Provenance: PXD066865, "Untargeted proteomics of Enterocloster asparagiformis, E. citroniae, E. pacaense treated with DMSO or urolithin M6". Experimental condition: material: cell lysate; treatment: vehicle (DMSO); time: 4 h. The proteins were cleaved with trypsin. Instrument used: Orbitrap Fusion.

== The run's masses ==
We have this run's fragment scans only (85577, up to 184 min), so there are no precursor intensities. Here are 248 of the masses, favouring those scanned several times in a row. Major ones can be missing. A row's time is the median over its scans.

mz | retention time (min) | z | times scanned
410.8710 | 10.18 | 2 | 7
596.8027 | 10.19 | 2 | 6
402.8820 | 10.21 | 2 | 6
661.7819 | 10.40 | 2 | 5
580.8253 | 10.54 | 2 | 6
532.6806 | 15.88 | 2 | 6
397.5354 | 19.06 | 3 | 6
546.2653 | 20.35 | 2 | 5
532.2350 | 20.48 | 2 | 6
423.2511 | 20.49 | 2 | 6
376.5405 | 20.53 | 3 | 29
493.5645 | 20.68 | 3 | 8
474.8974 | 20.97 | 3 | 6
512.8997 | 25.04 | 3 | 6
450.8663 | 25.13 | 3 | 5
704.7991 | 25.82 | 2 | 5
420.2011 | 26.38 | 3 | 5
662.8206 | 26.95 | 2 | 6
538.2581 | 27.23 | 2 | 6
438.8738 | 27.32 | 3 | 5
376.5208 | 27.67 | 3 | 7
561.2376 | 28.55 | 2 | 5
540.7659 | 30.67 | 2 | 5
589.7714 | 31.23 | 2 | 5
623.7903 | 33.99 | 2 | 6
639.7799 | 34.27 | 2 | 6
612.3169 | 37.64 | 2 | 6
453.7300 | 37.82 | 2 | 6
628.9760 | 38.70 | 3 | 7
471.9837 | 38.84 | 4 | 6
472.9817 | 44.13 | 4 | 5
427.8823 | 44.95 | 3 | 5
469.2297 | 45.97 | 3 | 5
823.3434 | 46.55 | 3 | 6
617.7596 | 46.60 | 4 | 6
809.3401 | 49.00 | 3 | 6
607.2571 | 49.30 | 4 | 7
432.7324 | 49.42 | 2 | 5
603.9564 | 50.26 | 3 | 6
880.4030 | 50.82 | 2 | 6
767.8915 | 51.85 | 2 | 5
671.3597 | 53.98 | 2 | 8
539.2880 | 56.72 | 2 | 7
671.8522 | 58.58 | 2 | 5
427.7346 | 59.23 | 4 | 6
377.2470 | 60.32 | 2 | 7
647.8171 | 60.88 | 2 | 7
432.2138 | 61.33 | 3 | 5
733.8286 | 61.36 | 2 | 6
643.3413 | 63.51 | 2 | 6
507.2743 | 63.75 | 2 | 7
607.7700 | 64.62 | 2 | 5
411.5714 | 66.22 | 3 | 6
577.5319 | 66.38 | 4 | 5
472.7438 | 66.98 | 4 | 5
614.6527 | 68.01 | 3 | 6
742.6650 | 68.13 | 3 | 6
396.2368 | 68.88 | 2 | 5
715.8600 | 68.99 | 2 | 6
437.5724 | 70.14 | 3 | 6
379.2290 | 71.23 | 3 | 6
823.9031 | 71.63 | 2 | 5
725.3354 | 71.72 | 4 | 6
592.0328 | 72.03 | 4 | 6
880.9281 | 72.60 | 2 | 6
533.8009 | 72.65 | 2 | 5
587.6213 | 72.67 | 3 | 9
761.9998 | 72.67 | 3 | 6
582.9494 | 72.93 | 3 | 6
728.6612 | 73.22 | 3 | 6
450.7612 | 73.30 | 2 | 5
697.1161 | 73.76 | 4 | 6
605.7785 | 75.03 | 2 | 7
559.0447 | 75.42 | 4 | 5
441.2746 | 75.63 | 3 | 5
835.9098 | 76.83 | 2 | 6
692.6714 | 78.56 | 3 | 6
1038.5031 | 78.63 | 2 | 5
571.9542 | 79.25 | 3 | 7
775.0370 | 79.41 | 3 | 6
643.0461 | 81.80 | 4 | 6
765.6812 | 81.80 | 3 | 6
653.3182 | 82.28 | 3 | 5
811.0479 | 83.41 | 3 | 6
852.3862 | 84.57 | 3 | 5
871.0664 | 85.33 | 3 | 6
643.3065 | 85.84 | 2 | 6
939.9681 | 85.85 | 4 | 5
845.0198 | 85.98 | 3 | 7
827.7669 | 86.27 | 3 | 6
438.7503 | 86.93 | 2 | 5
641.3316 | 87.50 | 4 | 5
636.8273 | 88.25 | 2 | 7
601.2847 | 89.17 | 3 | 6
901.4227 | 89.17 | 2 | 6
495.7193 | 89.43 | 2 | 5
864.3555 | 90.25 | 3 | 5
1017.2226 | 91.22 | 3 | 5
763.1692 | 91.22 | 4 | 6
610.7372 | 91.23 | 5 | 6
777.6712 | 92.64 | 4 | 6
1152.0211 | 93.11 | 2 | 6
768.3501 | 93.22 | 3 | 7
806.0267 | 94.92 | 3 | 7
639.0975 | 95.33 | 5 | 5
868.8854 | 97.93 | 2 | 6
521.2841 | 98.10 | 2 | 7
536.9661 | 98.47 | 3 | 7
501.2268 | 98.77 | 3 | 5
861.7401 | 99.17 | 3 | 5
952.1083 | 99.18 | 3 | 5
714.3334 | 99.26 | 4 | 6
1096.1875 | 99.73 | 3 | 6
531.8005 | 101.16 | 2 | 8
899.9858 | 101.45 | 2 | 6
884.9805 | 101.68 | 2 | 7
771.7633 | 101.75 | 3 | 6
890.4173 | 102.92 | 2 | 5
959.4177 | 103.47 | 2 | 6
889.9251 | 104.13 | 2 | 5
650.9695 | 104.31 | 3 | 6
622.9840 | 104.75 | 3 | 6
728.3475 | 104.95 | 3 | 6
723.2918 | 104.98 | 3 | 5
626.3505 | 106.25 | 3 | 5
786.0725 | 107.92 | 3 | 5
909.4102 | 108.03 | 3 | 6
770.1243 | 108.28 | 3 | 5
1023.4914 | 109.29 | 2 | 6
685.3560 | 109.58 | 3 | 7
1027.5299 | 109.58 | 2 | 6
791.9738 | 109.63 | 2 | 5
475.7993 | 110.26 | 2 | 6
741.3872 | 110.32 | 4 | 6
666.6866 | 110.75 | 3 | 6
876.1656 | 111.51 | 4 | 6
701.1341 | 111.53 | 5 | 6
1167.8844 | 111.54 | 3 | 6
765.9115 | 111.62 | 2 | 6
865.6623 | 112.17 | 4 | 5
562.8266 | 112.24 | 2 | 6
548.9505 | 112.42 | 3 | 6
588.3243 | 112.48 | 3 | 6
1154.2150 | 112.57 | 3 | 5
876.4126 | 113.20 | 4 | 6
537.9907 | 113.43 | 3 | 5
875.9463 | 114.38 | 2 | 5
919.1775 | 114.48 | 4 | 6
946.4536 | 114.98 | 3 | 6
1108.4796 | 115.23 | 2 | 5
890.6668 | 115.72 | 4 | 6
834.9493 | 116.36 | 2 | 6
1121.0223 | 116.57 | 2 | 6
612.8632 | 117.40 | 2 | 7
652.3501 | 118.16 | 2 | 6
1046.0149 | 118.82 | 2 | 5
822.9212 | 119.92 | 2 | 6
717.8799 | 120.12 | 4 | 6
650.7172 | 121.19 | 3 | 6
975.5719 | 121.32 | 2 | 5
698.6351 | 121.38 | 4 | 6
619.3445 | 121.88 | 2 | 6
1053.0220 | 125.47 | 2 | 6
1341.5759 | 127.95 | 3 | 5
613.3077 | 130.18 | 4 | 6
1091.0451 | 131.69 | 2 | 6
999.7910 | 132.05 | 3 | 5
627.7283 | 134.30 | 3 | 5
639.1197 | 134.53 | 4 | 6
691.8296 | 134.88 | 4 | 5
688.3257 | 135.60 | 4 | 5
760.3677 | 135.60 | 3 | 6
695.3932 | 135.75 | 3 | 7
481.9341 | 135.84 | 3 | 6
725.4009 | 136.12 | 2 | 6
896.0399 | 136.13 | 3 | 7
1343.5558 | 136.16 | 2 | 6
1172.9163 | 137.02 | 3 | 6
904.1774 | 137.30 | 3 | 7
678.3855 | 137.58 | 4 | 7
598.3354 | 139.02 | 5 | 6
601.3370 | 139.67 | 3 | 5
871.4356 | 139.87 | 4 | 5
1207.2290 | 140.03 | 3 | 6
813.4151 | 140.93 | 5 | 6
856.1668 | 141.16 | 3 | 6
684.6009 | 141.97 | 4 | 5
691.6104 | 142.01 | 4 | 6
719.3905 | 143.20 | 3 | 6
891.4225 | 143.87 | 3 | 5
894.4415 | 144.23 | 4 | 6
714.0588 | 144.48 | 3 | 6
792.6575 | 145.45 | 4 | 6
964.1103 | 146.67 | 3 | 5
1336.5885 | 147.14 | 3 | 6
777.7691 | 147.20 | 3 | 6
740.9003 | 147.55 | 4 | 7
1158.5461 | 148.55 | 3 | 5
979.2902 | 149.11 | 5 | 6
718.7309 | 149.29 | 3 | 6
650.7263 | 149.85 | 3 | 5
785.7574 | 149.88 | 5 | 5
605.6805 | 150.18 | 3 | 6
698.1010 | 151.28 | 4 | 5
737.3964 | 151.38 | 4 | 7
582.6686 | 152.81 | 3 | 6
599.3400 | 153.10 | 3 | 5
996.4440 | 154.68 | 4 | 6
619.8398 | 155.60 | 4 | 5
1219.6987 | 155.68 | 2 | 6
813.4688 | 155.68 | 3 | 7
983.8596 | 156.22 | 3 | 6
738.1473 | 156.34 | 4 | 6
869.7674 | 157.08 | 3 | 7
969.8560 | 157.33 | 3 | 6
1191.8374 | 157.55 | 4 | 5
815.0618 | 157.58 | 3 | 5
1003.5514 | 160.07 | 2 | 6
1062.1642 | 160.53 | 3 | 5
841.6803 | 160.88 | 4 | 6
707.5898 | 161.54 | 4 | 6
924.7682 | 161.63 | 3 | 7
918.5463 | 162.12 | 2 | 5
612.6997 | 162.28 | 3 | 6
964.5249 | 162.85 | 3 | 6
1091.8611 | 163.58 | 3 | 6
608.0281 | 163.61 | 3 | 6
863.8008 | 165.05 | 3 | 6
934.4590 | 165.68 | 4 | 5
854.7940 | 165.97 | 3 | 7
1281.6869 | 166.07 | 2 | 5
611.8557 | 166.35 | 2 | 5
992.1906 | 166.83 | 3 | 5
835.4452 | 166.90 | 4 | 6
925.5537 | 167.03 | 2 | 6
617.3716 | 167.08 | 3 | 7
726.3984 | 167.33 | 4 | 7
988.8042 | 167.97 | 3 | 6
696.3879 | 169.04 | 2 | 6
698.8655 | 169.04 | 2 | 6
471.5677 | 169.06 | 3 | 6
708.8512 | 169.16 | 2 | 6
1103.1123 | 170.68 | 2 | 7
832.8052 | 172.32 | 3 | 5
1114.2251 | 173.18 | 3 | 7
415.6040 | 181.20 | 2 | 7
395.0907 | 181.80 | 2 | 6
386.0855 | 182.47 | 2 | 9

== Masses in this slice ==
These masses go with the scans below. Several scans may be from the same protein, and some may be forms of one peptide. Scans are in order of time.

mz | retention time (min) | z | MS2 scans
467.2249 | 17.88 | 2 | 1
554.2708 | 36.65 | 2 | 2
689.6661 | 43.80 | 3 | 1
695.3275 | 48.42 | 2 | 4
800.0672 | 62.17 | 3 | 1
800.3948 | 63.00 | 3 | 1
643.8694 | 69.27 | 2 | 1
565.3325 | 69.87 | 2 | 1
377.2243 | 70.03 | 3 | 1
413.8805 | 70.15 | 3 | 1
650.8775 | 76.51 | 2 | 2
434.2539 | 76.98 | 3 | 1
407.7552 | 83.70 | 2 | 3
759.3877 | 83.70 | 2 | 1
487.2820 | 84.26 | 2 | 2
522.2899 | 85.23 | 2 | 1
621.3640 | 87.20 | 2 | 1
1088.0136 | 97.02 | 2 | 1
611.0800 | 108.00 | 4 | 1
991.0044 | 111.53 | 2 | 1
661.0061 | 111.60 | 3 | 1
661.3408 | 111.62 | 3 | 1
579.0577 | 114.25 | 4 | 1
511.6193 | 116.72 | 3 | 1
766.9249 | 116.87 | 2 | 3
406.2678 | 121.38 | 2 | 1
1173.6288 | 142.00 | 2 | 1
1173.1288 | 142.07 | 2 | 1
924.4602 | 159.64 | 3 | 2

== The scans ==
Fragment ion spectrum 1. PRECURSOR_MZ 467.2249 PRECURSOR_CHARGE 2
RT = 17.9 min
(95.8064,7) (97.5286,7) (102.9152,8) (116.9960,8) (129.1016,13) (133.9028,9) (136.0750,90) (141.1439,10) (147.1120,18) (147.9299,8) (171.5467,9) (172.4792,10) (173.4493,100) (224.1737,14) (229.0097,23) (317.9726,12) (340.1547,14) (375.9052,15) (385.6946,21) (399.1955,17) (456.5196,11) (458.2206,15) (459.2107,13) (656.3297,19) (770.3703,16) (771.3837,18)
Best candidate: YNEKHDK
Reliability: 0.65
Other contenders: other [0.35]
Fragment assignments: imm Y (136.0750), y6^2 (385.6946), y5 (656.3297), y1 (147.1120), y3 (399.1955), y6 (770.3703), precursor-H2O^2 (458.2206), y1-H2O (129.1016)

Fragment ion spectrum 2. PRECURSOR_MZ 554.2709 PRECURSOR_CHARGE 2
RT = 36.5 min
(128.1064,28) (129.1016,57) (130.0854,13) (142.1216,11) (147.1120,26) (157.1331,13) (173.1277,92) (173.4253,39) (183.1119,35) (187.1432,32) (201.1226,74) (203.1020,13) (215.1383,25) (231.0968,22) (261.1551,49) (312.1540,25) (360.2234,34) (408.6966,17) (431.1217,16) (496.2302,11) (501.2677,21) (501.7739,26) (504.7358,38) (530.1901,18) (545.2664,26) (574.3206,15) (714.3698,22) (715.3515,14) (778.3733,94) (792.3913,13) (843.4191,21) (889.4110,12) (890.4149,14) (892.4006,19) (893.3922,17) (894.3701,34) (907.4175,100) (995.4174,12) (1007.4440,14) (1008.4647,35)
Best candidate: VTEGM[Oxidation]DVVNK
Reliability: 0.99
Fragment assignments: y8 (907.4175), y7 (778.3733), a2 (173.1277), b2 (201.1226), y1-H2O (129.1016), y2 (261.1551), y9^2 (504.7358), b2-H2O (183.1119), y9 (1008.4647), y3 (360.2234), precursor-H2O^2 (545.2664), y1 (147.1120), b3-H2O (312.1540), int(TE) (231.0968), y8-CH4SO (843.4191), y5 (574.3206), y1-NH3 (130.0854), int(TE-CO) (203.1020), y8-H2O (889.4110)

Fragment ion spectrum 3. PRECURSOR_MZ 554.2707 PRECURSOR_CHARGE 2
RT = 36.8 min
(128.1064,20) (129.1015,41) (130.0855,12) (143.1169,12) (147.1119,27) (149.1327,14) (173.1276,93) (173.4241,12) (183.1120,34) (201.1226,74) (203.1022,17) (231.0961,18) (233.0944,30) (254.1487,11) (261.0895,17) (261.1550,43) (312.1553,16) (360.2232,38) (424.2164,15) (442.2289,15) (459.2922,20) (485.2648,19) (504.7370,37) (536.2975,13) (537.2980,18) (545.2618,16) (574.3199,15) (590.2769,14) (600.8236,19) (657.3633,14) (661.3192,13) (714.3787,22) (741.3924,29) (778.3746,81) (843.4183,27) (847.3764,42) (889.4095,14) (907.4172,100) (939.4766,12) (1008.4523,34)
The same precursor as scan 2 and at about the same time. Shared peaks include scan 2's y1, y2, y3, y5, y7, y8, y9 and y9^2.
Best candidate: VTEGM[Oxidation]DVVNK
Reliability: 0.99
Fragment assignments: y8 (907.4172), a2 (173.1276), y7 (778.3746), b2 (201.1226), y2 (261.1550), b8 (847.3764), y1-H2O (129.1015), y3 (360.2232), y9^2 (504.7370), y9 (1008.4523), b2-H2O (183.1120), y8-CH4SO (843.4183), y1 (147.1119), y7-CH4SO (714.3787), y4 (459.2922), int(TE) (231.0961), int(TE-CO) (203.1022), b3-H2O (312.1553), precursor-H2O^2 (545.2618), y5 (574.3199), y8-H2O (889.4095), y1-NH3 (130.0855)

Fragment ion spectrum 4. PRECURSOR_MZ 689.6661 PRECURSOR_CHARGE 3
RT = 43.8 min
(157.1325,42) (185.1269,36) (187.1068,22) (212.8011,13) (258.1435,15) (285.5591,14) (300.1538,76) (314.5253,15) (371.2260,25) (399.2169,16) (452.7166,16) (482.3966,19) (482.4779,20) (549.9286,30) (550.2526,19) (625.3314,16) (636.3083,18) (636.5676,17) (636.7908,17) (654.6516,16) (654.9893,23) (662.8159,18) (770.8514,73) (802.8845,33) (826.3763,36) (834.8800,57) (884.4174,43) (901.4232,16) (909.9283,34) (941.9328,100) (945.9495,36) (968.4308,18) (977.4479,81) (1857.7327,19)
Best candidate: IADVQTDYNDRPM[Oxidation]KEQK
Reliability: 0.90
Fragment assignments: y15^2 (941.9328), y16^2 (977.4479), b3 (300.1538), y12^2 (770.8514), y13^2 (834.8800), y14^2 (884.4174), a2 (157.1325), b2 (185.1269), y13-NH3^2 (826.3763), y15-CH4SO^2 (909.9283), y13-CH4SO^2 (802.8845), a4 (371.2260), y10^2 (662.8159), y16-H2O^2 (968.4308), b4 (399.2169), y2-NH3 (258.1435)

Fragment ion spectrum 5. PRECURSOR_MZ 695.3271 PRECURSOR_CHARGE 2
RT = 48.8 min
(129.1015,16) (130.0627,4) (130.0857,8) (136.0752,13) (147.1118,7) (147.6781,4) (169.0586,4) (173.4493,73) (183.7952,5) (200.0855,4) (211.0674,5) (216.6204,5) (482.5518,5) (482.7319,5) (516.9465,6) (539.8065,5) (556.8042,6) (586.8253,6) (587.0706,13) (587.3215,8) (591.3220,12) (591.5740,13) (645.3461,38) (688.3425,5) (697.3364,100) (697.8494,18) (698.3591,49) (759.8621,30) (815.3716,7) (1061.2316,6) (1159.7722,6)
Best candidate: unidentified

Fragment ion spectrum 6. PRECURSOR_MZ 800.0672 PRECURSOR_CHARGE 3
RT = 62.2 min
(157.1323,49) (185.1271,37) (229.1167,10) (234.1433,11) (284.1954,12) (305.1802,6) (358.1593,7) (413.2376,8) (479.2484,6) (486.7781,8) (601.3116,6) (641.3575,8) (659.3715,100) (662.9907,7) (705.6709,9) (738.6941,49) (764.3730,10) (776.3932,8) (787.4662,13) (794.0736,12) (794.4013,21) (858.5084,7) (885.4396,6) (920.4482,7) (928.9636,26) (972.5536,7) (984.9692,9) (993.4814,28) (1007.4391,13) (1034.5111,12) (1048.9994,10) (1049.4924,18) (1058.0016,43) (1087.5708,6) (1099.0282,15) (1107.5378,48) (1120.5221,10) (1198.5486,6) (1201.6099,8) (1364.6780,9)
Best candidate: AIVEESNKYYNDNAKPGSLASK
Reliability: 0.99
Fragment assignments: y7 (659.3715), a2 (157.1323), y20^3 (738.6941), y20^2 (1107.5378), y19^2 (1058.0016), b2 (185.1271), y18^2 (993.4814), y17^2 (928.9636), precursor-NH3^3 (794.4013), y19-NH3^2 (1049.4924), y20-NH3^2 (1099.0282), y8 (787.4662), b9 (1034.5111), precursor-H2O^3 (794.0736), b3 (284.1954), y2 (234.1433), y14^2 (764.3730), int(VE) (229.1167), y19-H2O^2 (1048.9994), y18-NH3^2 (984.9692), y13 (1364.6780), y19^3 (705.6709), b4 (413.2376), y10^2 (486.7781), y12 (1201.6099), y7-H2O (641.3575), y9 (858.5084), y10 (972.5536), int(VEE) (358.1593), y17-NH3^2 (920.4482), y16^2 (885.4396), y3 (305.1802), y12^2 (601.3116), y11 (1087.5708)

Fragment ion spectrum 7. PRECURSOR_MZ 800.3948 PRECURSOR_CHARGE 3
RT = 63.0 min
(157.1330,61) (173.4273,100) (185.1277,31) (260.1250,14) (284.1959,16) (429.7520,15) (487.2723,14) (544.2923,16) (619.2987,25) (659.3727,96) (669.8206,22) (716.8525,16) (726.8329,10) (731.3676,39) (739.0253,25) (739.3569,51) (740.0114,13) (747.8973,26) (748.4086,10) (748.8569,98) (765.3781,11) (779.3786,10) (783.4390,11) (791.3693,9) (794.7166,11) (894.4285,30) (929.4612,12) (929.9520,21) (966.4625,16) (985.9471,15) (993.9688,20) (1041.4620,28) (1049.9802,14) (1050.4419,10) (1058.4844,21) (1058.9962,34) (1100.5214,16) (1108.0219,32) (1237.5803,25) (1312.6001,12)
Best candidate: AIVEESNKYYN[Deamidated]DNAKPGSLASK
Reliability: 0.50
Other contenders: AIVEESN[Deamidated]KYYNDNAKPGSLASK [0.25]; AIVEESNKYYNDN[Deamidated]AKPGSLASK [0.15]
Positional isomers that this scan does not fully resolve.
Fragment assignments (first sequence): y7 (659.3727), a2 (157.1330), y20^2 (1108.0219), b2 (185.1277), y19^2 (1058.4844), y18^2 (993.9688), y11^2 (544.2923), b3 (284.1959), y9^2 (429.7520), y19-NH3^2 (1049.9802), b11 (1312.6001), y17^2 (929.4612), precursor-NH3^3 (794.7166)

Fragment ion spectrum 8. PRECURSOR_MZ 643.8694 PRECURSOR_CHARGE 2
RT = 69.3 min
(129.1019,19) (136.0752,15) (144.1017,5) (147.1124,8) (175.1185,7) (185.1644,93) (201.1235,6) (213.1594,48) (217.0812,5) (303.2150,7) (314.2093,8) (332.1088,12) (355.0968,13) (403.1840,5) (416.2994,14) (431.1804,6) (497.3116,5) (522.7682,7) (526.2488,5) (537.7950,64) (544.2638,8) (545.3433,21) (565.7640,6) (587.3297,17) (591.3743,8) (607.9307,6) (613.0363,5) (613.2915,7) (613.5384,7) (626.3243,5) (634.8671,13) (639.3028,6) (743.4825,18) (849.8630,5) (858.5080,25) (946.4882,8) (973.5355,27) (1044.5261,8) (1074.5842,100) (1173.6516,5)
Best candidate: LVTDDVVEIRK
Reliability: 0.99
Fragment assignments: y9 (1074.5842), a2 (185.1644), y9^2 (537.7950), b2 (213.1594), y8 (973.5355), y7 (858.5080), y4 (545.3433), y1-H2O (129.1019), y6 (743.4825), y10^2 (587.3297), y3 (416.2994), precursor-H2O^2 (634.8671), int(TDD) (332.1088), y1 (147.1124), b5 (544.2638), b3 (314.2093), y2 (303.2150), int(VT) (201.1235), int(VTDD) (431.1804), b5-H2O (526.2488), int(TD) (217.0812), y10 (1173.6516)

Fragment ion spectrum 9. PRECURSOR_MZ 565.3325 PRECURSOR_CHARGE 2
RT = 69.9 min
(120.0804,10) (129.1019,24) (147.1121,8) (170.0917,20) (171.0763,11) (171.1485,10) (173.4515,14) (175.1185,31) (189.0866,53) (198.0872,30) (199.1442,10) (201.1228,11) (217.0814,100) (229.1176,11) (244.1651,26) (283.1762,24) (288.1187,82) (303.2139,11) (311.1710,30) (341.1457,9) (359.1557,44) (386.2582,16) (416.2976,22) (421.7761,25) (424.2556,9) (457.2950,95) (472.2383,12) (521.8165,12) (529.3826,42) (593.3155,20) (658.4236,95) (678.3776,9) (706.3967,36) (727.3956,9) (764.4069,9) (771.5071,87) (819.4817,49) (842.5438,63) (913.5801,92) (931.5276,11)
Best candidate: SEAALELIKR
Reliability: 0.99
Fragment assignments: b2 (217.0814), y5 (658.4236), y8^2 (457.2950), y8 (913.5801), y6 (771.5071), b3 (288.1187), y7 (842.5438), a2 (189.0866), b4 (359.1557), y4 (529.3826), y1 (175.1185), y7^2 (421.7761), y3 (416.2976), y6^2 (386.2582), b5 (472.2383), y9^2 (521.8165), y2 (303.2139), b4-H2O (341.1457)

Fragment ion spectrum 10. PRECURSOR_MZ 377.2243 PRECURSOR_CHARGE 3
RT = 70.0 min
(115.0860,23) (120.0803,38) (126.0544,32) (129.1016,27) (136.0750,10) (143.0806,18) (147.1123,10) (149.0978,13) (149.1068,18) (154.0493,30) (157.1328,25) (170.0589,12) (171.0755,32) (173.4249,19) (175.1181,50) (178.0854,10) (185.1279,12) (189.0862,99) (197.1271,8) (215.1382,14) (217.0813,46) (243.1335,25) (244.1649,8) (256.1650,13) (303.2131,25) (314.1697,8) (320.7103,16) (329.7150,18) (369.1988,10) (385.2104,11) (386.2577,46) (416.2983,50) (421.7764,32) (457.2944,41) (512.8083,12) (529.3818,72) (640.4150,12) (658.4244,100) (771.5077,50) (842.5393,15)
The same neutral mass as scan 9, at another charge and at about the same time. Shared peaks include scan 9's y3, y4, y5, y6, y6^2, y7, y7^2 and y8^2.
Best candidate: SEAALELIKR
Reliability: 0.99
Fragment assignments: y5 (658.4244), a2 (189.0862), y4 (529.3818), y1 (175.1181), y6 (771.5077), y3 (416.2983), b2 (217.0813), y6^2 (386.2577), y8^2 (457.2944), y7^2 (421.7764), int(LE) (243.1335), y2 (303.2131), int(AL-CO) (157.1328), int(AA-CO) (115.0860), y5^2 (329.7150), int(AA) (143.0806), y5-H2O^2 (320.7103), y7 (842.5393), int(LE-CO) (215.1382), int(AAL) (256.1650), y9-H2O^2 (512.8083), y5-H2O (640.4150), int(AL) (185.1279), int(EAAL) (385.2104), int(ALE) (314.1697)

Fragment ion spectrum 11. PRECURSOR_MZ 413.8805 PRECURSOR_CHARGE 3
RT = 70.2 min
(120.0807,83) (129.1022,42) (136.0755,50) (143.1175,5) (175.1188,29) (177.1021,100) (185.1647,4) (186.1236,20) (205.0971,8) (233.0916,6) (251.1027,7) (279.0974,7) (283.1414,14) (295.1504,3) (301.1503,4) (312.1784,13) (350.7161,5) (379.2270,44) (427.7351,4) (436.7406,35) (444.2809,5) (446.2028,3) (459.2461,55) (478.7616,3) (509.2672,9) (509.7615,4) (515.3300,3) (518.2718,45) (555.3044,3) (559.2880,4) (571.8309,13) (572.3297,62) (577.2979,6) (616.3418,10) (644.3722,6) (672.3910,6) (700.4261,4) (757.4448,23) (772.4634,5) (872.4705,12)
Best candidate: GFYDGKIFHR
Reliability: 0.99
Fragment assignments: a2 (177.1021), imm F (120.0807), y4 (572.3297), y3 (459.2461), imm Y (136.0755), y8^2 (518.2718), y6^2 (379.2270), y7^2 (436.7406), y1 (175.1188), y6 (757.4448), int(GK) (186.1236), y2 (312.1784), y7 (872.4705), y8-H2O^2 (509.2672), b2 (205.0971), int(YD) (279.0974), int(YD-CO) (251.1027), y5^2 (350.7161), y8-NH3^2 (509.7615), y7-H2O^2 (427.7351), y5 (700.4261), int(DGK) (301.1503), y4-NH3 (555.3044), y2-NH3 (295.1504)

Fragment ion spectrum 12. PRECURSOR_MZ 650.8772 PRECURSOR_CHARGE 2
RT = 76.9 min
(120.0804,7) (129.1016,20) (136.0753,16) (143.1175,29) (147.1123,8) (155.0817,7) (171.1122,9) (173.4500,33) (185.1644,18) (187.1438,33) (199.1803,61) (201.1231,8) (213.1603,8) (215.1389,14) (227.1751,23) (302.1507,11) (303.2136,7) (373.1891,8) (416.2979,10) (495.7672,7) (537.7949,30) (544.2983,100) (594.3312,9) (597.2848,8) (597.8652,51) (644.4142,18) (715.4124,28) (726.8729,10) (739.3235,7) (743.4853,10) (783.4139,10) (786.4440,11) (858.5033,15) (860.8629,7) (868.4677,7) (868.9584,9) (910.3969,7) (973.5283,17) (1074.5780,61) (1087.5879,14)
Best candidate: LITDDVVEIRK
Reliability: 0.99
Fragment assignments: y9 (1074.5780), a2 (199.1803), y9^2 (537.7949), b2 (227.1751), y1-H2O (129.1016), y5 (644.4142), y8 (973.5283), y7 (858.5033), y6 (743.4853), y3 (416.2979), y10^2 (594.3312), y1 (147.1123), y2 (303.2136)

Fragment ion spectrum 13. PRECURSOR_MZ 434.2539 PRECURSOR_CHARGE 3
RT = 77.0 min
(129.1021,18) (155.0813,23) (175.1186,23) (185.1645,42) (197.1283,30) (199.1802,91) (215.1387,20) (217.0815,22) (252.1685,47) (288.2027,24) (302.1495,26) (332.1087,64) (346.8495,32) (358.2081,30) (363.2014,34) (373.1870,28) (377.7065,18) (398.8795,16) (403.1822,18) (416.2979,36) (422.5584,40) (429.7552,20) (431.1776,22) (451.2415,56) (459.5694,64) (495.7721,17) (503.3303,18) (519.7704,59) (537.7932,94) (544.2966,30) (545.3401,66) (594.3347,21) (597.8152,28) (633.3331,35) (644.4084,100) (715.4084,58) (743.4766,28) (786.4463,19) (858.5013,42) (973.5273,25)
The same neutral mass as scan 12, at another charge and at about the same time. Recurring here: that scan's y3, y5, y6, y7, y8, y9^2 and y10^2.
Best candidate: LITDDVVEIRK
Reliability: 0.99
Fragment assignments: y5 (644.4084), y9^2 (537.7932), a2 (199.1802), y4 (545.3401), int(TDD) (332.1087), y7 (858.5013), y3 (416.2979), y6 (743.4766), y8 (973.5273), int(TDDV) (431.1776), y10^2 (594.3347), y7^2 (429.7552), y1-H2O (129.1021)

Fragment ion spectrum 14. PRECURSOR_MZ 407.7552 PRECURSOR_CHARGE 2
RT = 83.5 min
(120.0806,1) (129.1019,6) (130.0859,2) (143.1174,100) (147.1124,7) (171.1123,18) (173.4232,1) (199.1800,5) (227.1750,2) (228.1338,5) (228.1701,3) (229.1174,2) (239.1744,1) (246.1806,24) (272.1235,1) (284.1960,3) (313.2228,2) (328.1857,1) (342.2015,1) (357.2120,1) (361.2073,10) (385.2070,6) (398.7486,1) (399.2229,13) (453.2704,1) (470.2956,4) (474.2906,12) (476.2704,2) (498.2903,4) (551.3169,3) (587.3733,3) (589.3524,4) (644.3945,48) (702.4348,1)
Best candidate: GIGIIDVK
Reliability: 0.99
Fragment assignments: a2 (143.1174), y6 (644.3945), y2 (246.1806), b2 (171.1123), int(GIID) (399.2229), y4 (474.2906), y3 (361.2073), y1 (147.1124), y1-H2O (129.1019), b3 (228.1338), int(II-CO) (199.1800), y5 (587.3733), b6-H2O (551.3169), int(IGI) (284.1960), y2-H2O (228.1701), int(ID) (229.1174), y1-NH3 (130.0859), int(II) (227.1750), int(IID) (342.2015), int(IDV) (328.1857), precursor-H2O^2 (398.7486)

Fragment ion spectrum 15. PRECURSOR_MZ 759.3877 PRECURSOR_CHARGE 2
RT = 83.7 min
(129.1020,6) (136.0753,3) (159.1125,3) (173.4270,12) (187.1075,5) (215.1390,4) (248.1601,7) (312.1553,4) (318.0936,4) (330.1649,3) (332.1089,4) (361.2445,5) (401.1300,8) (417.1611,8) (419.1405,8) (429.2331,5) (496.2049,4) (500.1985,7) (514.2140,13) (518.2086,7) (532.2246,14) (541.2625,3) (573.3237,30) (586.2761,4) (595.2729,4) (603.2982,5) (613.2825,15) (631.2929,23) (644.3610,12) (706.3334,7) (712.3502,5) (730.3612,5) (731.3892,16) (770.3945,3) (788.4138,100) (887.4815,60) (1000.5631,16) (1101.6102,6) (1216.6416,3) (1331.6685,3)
Best candidate: VSDDTLVGSAPDITK
Reliability: 0.99
Fragment assignments: y8 (788.4138), y9 (887.4815), y5 (573.3237), b6 (631.2929), y10 (1000.5631), y7 (731.3892), b6-H2O (613.2825), y6 (644.3610), b4 (417.1611), int(SDDT) (419.1405), y2 (248.1601), b5 (518.2086), b5-H2O (500.1985), y11 (1101.6102), y1-H2O (129.1020), b2 (187.1075), a6 (603.2982), b7-H2O (712.3502), b7 (730.3612), y3 (361.2445), int(DTLV) (429.2331), int(SDD) (318.0936), int(DTL-H2O) (312.1553), int(TL) (215.1390), int(DDT) (332.1089), y13 (1331.6685), a2 (159.1125), int(DTL) (330.1649), y12 (1216.6416)

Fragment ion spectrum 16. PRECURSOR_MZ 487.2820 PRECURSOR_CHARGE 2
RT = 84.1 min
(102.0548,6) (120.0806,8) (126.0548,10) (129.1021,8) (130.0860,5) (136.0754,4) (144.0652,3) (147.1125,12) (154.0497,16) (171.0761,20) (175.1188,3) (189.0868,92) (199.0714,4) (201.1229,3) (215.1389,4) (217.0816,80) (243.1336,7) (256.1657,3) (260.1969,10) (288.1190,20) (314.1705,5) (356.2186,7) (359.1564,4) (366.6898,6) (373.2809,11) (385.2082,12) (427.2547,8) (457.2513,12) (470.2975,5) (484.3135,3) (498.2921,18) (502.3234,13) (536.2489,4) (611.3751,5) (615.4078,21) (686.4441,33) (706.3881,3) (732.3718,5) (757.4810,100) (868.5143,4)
Against scan 9, this peptide measures about 156.10 Da lighter. Recurring here: that scan's b2, b3 and b4. Shifted by that mass: that scan's y2 to 147.1125 (y1 here), y3 to 260.1969 (y2 here), y4 to 373.2809 (y3 here), y5 to 502.3234 (y4 here), y6 to 615.4078 (y5 here).
Best candidate: SEAALELIK
Reliability: 0.99
Fragment assignments: y7 (757.4810), a2 (189.0868), b2 (217.0816), y6 (686.4441), y5 (615.4078), b3 (288.1190), y4 (502.3234), int(EAAL) (385.2082), y1 (147.1125), y3 (373.2809), y2 (260.1969), y1-H2O (129.1021), int(ALEL) (427.2547), int(LEL) (356.2186), int(LE) (243.1336), imm E (102.0548), y1-NH3 (130.0860), int(ALE) (314.1705), b4 (359.1564), int(LE-CO) (215.1389), y8-H2O (868.5143), b2-H2O (199.0714), y4-H2O (484.3135), int(AAL) (256.1657)

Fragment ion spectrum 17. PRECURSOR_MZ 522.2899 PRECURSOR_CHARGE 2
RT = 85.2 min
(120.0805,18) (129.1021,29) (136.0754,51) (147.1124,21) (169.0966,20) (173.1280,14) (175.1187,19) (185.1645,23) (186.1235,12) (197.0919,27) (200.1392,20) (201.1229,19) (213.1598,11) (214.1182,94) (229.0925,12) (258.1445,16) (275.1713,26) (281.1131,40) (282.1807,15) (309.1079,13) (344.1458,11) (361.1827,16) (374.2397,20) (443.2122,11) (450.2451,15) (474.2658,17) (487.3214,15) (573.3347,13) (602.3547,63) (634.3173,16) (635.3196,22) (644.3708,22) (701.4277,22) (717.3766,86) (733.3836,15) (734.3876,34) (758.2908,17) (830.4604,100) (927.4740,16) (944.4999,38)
Best candidate: VNIDDLVQK
Reliability: 0.99
Fragment assignments: y7 (830.4604), b2 (214.1182), y6 (717.3766), y5 (602.3547), y8 (944.4999), y1-H2O (129.1021), b2-NH3 (197.0919), y2 (275.1713), int(LV-CO) (185.1645), y1 (147.1124), y3 (374.2397), y8-NH3 (927.4740), y2-NH3 (258.1445), y4 (487.3214), a2 (186.1235), int(LV) (213.1598), int(IDD) (344.1458), int(DDLV) (443.2122)

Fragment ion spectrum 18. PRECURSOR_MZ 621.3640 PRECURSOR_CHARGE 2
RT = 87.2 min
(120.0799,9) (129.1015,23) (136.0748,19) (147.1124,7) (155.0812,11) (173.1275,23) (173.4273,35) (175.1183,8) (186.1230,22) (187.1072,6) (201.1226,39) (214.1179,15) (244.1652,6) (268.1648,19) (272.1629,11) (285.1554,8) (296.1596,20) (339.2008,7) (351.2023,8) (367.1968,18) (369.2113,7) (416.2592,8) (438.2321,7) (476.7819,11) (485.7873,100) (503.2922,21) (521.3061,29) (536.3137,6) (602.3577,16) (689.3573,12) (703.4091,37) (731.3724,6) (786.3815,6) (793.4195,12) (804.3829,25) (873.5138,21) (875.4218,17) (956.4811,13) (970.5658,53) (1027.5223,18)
Best candidate: SLAPGLTVSAVAR
Reliability: 0.99
Fragment assignments: y10^2 (485.7873), y10 (970.5658), b2 (201.1226), y7 (703.4091), y11^2 (521.3061), a2 (173.1275), y5 (503.2922), y9 (873.5138), int(PGL) (268.1648), y6 (602.3577), y10-H2O^2 (476.7819), b3 (272.1629), int(PG) (155.0812), y4 (416.2592), y1 (175.1183), b4-H2O (351.2023), int(LAPG) (339.2008), b4 (369.2113), int(VS) (187.1072), a3 (244.1652)

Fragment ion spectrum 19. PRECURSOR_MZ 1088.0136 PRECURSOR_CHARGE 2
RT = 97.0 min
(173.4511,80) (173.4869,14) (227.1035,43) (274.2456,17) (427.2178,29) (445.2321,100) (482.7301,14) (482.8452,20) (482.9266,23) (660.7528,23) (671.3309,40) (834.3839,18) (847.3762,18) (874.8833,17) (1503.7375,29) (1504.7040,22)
Best candidate: IKSM[Oxidation]TVETFGETYPEPETV selected as M+1
Reliability: 0.60
Other contenders: other [0.40]
Fragment assignments: y4 (445.2321), y6 (671.3309), y4-H2O (427.2178), y7 (834.3839)

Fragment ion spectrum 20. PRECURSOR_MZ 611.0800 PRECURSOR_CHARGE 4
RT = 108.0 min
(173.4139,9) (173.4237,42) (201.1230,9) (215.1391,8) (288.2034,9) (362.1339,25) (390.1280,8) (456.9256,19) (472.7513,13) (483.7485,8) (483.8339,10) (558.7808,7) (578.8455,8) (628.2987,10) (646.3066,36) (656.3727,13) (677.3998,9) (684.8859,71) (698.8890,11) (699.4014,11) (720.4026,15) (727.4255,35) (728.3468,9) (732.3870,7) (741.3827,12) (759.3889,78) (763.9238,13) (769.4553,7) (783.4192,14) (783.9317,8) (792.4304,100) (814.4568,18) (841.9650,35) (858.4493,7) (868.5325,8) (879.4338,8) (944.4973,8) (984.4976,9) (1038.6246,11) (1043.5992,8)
Best candidate: KVSDDTLVGSAPDITKHFIELR
Reliability: 0.99
Fragment assignments: y14^2 (792.4304), b7 (759.3889), y11^2 (684.8859), b6 (646.3066), y15^2 (841.9650), y11^3 (456.9256), y6 (814.4568), y12^2 (720.4026), y14-H2O^2 (783.4192), y13^2 (763.9238), b7-H2O (741.3827), b6-H2O (628.2987), b10-H2O (984.4976), y2 (288.2034), y5 (677.3998), int(TL) (215.1391), y8 (1043.5992), y9^2 (578.8455), b8 (858.4493)

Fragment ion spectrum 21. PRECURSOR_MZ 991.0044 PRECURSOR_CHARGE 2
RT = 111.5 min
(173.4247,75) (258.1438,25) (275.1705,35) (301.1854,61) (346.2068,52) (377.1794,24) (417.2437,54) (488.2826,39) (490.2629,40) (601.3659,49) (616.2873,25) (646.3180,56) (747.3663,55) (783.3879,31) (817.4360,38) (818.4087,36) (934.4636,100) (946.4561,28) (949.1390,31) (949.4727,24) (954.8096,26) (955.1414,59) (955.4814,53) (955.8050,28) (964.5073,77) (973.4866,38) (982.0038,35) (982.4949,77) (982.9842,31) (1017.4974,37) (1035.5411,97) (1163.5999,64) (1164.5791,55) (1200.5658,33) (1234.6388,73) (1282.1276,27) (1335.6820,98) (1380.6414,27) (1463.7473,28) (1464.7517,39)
Best candidate: LPSGYQTAQAFTDLAAAQK
Reliability: 0.99
Fragment assignments: y18^2 (934.4636), y13 (1335.6820), y10 (1035.5411), precursor-NH3^2 (982.4949), y9 (964.5073), y12 (1234.6388), y11 (1163.5999), b6 (646.3180), b11 (1164.5791), b7 (747.3663), y4 (417.2437), y3 (346.2068), y6 (601.3659), y14 M+1 (1464.7517), y5 (488.2826), y8 (817.4360), b10 (1017.4974), b8 (818.4087), y2 (275.1705), precursor-H2O^2 (982.0038), y14 (1463.7473), b9 (946.4561), b13 (1380.6414), y2-NH3 (258.1438)

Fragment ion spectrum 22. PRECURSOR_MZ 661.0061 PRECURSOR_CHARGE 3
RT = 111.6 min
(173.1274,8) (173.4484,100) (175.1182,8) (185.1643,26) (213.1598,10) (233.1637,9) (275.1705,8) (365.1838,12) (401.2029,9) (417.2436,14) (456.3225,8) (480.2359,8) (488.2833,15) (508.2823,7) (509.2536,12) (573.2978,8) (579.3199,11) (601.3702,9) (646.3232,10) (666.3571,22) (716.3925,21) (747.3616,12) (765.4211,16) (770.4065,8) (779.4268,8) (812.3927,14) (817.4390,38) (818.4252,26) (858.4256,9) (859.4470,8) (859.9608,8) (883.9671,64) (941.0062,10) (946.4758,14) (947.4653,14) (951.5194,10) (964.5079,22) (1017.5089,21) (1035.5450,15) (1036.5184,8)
The same neutral mass as scan 21, at another charge and at about the same time. Shared peaks include scan 21's b10, y2, y4, y5, y6, y8, y9 and y10.
Best candidate: LPSGYQTAQAFTDLAAAQK
Reliability: 0.99
Fragment assignments: y8 (817.4390), y9 (964.5079), y7 (716.3925), b10 (1017.5089), y5 (488.2833), y10 (1035.5450), b9 (946.4758), y9-NH3 (947.4653), y4 (417.2436), b7 (747.3616), b6 (646.3232), int(TDLA) (401.2029), y6 (601.3702), y2 (275.1705), y11-H2O^2 (573.2978)

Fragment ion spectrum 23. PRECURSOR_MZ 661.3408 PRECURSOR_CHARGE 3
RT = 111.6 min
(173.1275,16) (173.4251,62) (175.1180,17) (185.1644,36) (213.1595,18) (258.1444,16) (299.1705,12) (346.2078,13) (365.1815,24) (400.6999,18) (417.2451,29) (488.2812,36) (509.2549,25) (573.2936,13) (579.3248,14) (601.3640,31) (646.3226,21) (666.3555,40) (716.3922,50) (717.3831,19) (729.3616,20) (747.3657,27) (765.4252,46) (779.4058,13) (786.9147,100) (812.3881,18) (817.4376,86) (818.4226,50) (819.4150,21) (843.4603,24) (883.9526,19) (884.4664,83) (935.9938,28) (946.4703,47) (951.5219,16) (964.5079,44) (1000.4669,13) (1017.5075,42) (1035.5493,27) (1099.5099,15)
Best candidate: LPSGYQTAQAFTDLAAAQK selected as M+1
Reliability: 0.99
Fragment assignments: y8 (817.4376), y7 (716.3922), b9 (946.4703), y9 (964.5079), b10 (1017.5075), y5 (488.2812), y6 (601.3640), y4 (417.2451), y10 (1035.5493), b7 (747.3657), b6 (646.3226), b7-H2O (729.3616), y2-NH3 (258.1444), y3 (346.2078), y11-H2O^2 (573.2936), b10-NH3 (1000.4669)

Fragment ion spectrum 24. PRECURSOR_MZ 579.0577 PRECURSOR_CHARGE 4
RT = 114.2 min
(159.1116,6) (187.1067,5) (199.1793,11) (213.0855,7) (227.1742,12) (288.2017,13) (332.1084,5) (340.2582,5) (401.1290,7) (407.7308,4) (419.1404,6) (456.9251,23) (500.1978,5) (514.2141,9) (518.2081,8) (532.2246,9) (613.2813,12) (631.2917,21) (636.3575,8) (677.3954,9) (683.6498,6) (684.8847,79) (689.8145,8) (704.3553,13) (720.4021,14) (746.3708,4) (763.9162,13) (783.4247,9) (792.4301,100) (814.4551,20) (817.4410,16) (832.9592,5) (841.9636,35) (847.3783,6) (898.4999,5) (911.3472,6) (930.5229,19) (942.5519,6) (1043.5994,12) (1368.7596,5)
Against scan 20, the neutral mass is about 128.09 Da lighter. Shared peaks include scan 20's y6, y8, y11^2, y11^3, y12^2, y13^2, y14^2 and y15^2. Shifted by that mass: scan 20's b6 to 518.2081 (b5 here), b7 to 631.2917 (b6 here).
Best candidate: VSDDTLVGSAPDITKHFIELR
Reliability: 0.99
Fragment assignments: y14^2 (792.4301), y11^2 (684.8847), y15^2 (841.9636), y11^3 (456.9251), b6 (631.2917), y6 (814.4551), y12^2 (720.4021), y2 (288.2017), y13^2 (763.9162), y8 (1043.5994), b6-H2O (613.2813), y5 (677.3954), y14-H2O^2 (783.4247), y10^2 (636.3575), b5 (518.2081), int(PD) (213.0855), int(SDDT) (419.1404), a2 (159.1116), y7 (942.5519), y15-H2O^2 (832.9592), b2 (187.1067), y11 (1368.7596), int(DDT) (332.1084), b5-H2O (500.1978), y16^2 (898.4999), y6^2 (407.7308)
Probable co-eluting peptide: LLLIDDSIVR (2+, m/z 578.85): b2 (227.1742), b3 (340.2582), y6 (704.3553), y7 (817.4410), y8 (930.5229)

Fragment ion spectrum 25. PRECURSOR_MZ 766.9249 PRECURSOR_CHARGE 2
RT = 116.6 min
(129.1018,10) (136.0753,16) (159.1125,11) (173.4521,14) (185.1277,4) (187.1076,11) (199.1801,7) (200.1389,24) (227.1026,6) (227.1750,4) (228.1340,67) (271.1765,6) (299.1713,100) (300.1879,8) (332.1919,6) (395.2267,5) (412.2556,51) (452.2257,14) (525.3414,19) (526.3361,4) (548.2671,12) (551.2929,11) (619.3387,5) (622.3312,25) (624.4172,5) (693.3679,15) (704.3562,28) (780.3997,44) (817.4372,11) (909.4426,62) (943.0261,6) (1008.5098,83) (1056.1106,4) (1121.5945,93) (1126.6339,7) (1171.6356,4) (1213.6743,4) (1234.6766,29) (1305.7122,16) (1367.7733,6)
Best candidate: NLAIIVESAAVNYR
Reliability: 0.99
Fragment assignments: b3 (299.1713), y10 (1121.5945), y9 (1008.5098), b2 (228.1340), y8 (909.4426), b4 (412.2556), y7 (780.3997), y11 (1234.6766), y5 (622.3312), a2 (200.1389), b5 (525.3414), y12 (1305.7122), imm Y (136.0753), y6 (693.3679), y3 (452.2257), y4 (551.2929), int(II-CO) (199.1801), a3 (271.1765), b4-NH3 (395.2267), int(II) (227.1750), int(LA) (185.1277)
Probable co-eluting peptide: SVLLTAEELKSPVILGVSEGAGK (3+, m/z 766.44): b2 (187.1076), y4 (332.1919), y6 (548.2671), y8 (704.3562), y9 (817.4372), y13 (1213.6743), b13 (1367.7733)

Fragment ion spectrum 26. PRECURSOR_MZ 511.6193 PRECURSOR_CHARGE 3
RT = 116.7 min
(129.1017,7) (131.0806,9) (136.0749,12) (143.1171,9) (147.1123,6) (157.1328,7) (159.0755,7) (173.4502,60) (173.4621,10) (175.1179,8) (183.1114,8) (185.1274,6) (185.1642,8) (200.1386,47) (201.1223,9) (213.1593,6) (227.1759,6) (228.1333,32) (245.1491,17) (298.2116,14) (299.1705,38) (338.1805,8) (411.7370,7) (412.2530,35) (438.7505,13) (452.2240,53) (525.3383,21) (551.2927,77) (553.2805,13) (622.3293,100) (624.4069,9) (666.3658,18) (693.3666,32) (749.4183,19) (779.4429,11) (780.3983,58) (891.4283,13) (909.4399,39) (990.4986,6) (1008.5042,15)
Same neutral mass as scan 25, at another charge and at about the same time. The peaks in common include scan 25's b5, y3, y4, y5, y6, y7, y8 and y9.
Best candidate: NLAIIVESAAVNYR
Reliability: 0.99
Fragment assignments: y5 (622.3293), y4 (551.2927), y7 (780.3983), y3 (452.2240), a2 (200.1386), y8 (909.4399), b3 (299.1705), b4 (412.2530), y6 (693.3666), b2 (228.1333), b5 (525.3383), y9 (1008.5042), int(LAI) (298.2116), y8-H2O (891.4283), imm Y (136.0749), int(SA-CO) (131.0806), b6 (624.4069), y1 (175.1179), int(IV-CO) (185.1642), y2 (338.1805), int(SA) (159.0755), int(LA-CO) (157.1328), int(LA) (185.1274), int(IV) (213.1593), y9-H2O (990.4986), int(II) (227.1759)

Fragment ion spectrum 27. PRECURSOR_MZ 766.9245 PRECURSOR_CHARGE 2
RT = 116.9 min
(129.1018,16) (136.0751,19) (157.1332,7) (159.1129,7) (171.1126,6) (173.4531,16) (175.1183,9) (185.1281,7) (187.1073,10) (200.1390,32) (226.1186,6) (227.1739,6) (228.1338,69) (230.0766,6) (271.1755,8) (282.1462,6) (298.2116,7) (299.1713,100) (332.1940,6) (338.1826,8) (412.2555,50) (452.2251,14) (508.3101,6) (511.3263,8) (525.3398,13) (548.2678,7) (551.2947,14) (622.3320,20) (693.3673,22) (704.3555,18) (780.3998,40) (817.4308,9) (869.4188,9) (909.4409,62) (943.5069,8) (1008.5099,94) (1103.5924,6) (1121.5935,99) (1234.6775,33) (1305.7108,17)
The same precursor as scan 25 and at about the same time. Shared peaks include that scan's y5, y6, y7, y8, y9, y10, y11 and y12.
Best candidate: NLAIIVESAAVNYR
Reliability: 0.99
Fragment assignments: b3 (299.1713), y10 (1121.5935), y9 (1008.5099), b2 (228.1338), y8 (909.4409), b4 (412.2555), y7 (780.3998), y11 (1234.6775), a2 (200.1390), y6 (693.3673), y5 (622.3320), imm Y (136.0751), y12 (1305.7108), y3 (452.2251), y4 (551.2947), b5 (525.3398), y1 (175.1183), a3 (271.1755), y2 (338.1826), int(LAI) (298.2116), int(LA-CO) (157.1332), int(LA) (185.1281), b3-NH3 (282.1462), b5-NH3 (508.3101), int(AV) (171.1126), y10-H2O (1103.5924), int(II) (227.1739)

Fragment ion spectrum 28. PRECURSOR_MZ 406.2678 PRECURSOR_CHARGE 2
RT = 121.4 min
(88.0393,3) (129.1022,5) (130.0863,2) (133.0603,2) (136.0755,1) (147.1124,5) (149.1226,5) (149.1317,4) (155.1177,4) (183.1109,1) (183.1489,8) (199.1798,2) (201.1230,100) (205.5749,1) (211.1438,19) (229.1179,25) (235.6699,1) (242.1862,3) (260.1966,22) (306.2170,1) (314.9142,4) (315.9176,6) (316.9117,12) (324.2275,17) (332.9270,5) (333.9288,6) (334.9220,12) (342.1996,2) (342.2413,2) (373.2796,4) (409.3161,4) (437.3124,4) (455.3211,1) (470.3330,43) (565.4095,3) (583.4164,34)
Best candidate: DLLPLLK
Reliability: 0.45
Other contenders: DLPLLLK [0.30]; other [0.25]
These differ by one swap of neighbours.
Fragment assignments (first sequence): a2 (201.1230), y4 (470.3330), y5 (583.4164), b2 (229.1179), y2 (260.1966), int(LP) (211.1438), int(LLP) (324.2275), int(LP-CO) (183.1489), y1 (147.1124), y1-H2O (129.1022), int(LLPL) (437.3124), y3 (373.2796), y2-H2O (242.1862), a1 (88.0393), y1-NH3 (130.0863), b3 (342.1996), y4^2 (235.6699)

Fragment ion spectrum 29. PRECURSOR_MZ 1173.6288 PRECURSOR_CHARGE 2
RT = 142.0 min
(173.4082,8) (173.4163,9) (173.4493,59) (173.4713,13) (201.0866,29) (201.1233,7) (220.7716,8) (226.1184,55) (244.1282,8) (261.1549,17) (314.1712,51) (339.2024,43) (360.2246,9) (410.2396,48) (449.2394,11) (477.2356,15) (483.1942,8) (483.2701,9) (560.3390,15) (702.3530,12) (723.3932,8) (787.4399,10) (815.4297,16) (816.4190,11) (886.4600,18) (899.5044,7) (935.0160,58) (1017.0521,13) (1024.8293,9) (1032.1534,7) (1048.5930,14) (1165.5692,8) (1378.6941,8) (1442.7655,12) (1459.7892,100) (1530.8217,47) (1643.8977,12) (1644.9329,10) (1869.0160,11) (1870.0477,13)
Best candidate: AELYPQIAPNTVNNFISLVNK selected as M+1
Reliability: 0.99
Fragment assignments: y13 (1459.7892), y17^2 (935.0160), int(PQ) (226.1184), b3 (314.1712), int(PQIA) (410.2396), y14 (1530.8217), int(PQI) (339.2024), b2 (201.0866), b8 (886.4600), y2 (261.1549), b7 (815.4297), y5 (560.3390), b4 (477.2356), y9 (1048.5930), y13-NH3 (1442.7655), b6 (702.3530), y15 (1643.8977), y17 (1869.0160), a4 (449.2394), a7 (787.4399), y3 (360.2246), y2-NH3 (244.1282), int(TV) (201.1233)

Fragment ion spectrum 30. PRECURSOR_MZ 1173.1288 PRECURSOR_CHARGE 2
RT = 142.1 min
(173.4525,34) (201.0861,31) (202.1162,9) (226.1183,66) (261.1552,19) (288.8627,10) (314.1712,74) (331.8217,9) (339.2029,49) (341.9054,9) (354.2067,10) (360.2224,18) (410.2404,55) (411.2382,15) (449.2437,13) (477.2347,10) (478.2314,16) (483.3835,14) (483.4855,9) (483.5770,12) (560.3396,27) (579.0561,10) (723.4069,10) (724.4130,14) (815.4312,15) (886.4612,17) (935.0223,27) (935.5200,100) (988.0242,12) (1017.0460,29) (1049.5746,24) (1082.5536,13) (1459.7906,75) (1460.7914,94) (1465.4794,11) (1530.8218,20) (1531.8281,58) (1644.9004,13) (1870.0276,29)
Best candidate: AELYPQIAPNTVNNFISLVNK
Reliability: 0.90
Fragment assignments: y13 M+1 (1460.7914), y13 (1459.7906), b3 (314.1712), int(PQIA) (410.2404), int(PQI) (339.2029), b2 (201.0861), y17^2 (935.0223), y5 (560.3396), y14 (1530.8218), y2 (261.1552), y3 (360.2224), b8 (886.4612), b7 (815.4312), b4 (477.2347)

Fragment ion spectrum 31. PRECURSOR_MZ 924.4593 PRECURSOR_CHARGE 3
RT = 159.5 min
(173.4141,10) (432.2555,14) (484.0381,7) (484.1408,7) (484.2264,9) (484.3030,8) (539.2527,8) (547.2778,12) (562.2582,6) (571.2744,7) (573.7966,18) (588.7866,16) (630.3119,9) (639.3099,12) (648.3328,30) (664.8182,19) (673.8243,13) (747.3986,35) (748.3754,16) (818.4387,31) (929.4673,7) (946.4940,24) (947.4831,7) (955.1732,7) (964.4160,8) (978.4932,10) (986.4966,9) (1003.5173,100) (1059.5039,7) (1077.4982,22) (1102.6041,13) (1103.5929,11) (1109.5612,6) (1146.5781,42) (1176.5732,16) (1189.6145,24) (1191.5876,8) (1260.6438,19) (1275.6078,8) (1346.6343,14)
Best candidate: FTGQQWDTLVTSFASVGQAVTDTGVR
Reliability: 0.99
Fragment assignments: y10 (1003.5173), y7 (747.3986), y8 (818.4387), y6 (648.3328), y9 (946.4940), y12 (1189.6145), b9 (1077.4982), y13 (1260.6438), b10 (1176.5732), b12-H2O (1346.6343), y4 (432.2555), y5 (547.2778), y10-NH3 (986.4966), y6-H2O (630.3119), b8 (964.4160), b9-H2O (1059.5039), y9-NH3 (929.4673), b5 (562.2582)

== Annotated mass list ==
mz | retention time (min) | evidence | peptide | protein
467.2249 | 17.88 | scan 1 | YNEKHDK (uncertain) | YidC/Oxa1 family membrane protein insertase (A0ABV1D4D0), if the peptide is right
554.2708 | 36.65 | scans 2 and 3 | VTEGM[Oxidation]DVVNK | Peptidyl-prolyl cis-trans isomerase (A0A3E2VS18)
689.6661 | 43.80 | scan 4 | IADVQTDYNDRPM[Oxidation]KEQK | Peptidyl-prolyl cis-trans isomerase (A0A3E2VS18)
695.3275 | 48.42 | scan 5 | unknown | -
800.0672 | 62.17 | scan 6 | AIVEESNKYYNDNAKPGSLASK | YidC/Oxa1 family membrane protein insertase (A0ABV1D4D0)
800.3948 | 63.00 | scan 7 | AIVEESNKYYN[Deamidated]DNAKPGSLASK (site uncertain) | YidC/Oxa1 family membrane protein insertase (A0ABV1D4D0)
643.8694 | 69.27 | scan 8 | LVTDDVVEIRK | hprK
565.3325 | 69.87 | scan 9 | SEAALELIKR | hprK
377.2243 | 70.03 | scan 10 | SEAALELIKR | hprK
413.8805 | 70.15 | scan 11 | GFYDGKIFHR | Peptidyl-prolyl cis-trans isomerase (A0A3E2VS18)
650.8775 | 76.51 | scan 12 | LITDDVVEIRK | a variant or close relative of hprK
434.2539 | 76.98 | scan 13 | LITDDVVEIRK | a variant or close relative of hprK
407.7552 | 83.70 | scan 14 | GIGIIDVK | hprK
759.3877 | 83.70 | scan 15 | VSDDTLVGSAPDITK | hprK
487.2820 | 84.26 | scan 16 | SEAALELIK | hprK
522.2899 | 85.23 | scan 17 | VNIDDLVQK | YidC/Oxa1 family membrane protein insertase (A0ABV1D4D0)
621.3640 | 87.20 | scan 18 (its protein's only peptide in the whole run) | SLAPGLTVSAVAR | Peptidase C26 (C0CSW9) (rests on one peptide)
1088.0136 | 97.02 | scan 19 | IKSM[Oxidation]TVETFGETYPEPETV selected as M+1 (uncertain) | Peptidyl-prolyl cis-trans isomerase (A0A3E2VS18), if the peptide is right
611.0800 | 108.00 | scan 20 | KVSDDTLVGSAPDITKHFIELR | hprK
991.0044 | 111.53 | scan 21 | LPSGYQTAQAFTDLAAAQK | YidC/Oxa1 family membrane protein insertase (A0ABV1D4D0)
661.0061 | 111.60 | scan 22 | LPSGYQTAQAFTDLAAAQK | YidC/Oxa1 family membrane protein insertase (A0ABV1D4D0)
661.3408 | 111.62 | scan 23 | LPSGYQTAQAFTDLAAAQK selected as M+1 | YidC/Oxa1 family membrane protein insertase (A0ABV1D4D0)
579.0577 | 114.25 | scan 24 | VSDDTLVGSAPDITKHFIELR | hprK
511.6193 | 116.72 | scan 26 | NLAIIVESAAVNYR | hprK
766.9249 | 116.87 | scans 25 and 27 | NLAIIVESAAVNYR | hprK
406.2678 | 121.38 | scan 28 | DLLPLLK (only a guess) | -
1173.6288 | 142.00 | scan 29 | AELYPQIAPNTVNNFISLVNK selected as M+1 | Peptidyl-prolyl cis-trans isomerase (A0A3E2VS18)
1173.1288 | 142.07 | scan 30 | AELYPQIAPNTVNNFISLVNK | Peptidyl-prolyl cis-trans isomerase (A0A3E2VS18)
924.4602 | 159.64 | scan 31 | FTGQQWDTLVTSFASVGQAVTDTGVR | YidC/Oxa1 family membrane protein insertase (A0ABV1D4D0)

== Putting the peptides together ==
- Scans 2, 3, 4, 11, 29 and 30: 4 peptides of Peptidyl-prolyl cis-trans isomerase (ABID13_002872, A0A3E2VS18, Enterocloster citroniae). These scans cover residues 18-48 and 127-153 of its 172 residues. Scan 19 may belong here too.
- Scans 6, 7, 17, 21, 22, 23 and 31: 4 peptides of YidC/Oxa1 family membrane protein insertase (WMQ36_09825, A0ABV1D4D0, Enterocloster hominis). These scans cover residues 156-174, 195-220, 345-353 and 402-423 of its 440 residues. Scan 1 may belong here too.
- Scans 8, 9, 10, 12, 13, 14, 15, 16, 20, 24, 25, 26 and 27: 9 peptides of HPr kinase/phosphorylase (hprK, A0A3E2V205, Enterocloster citroniae) or of its close relatives.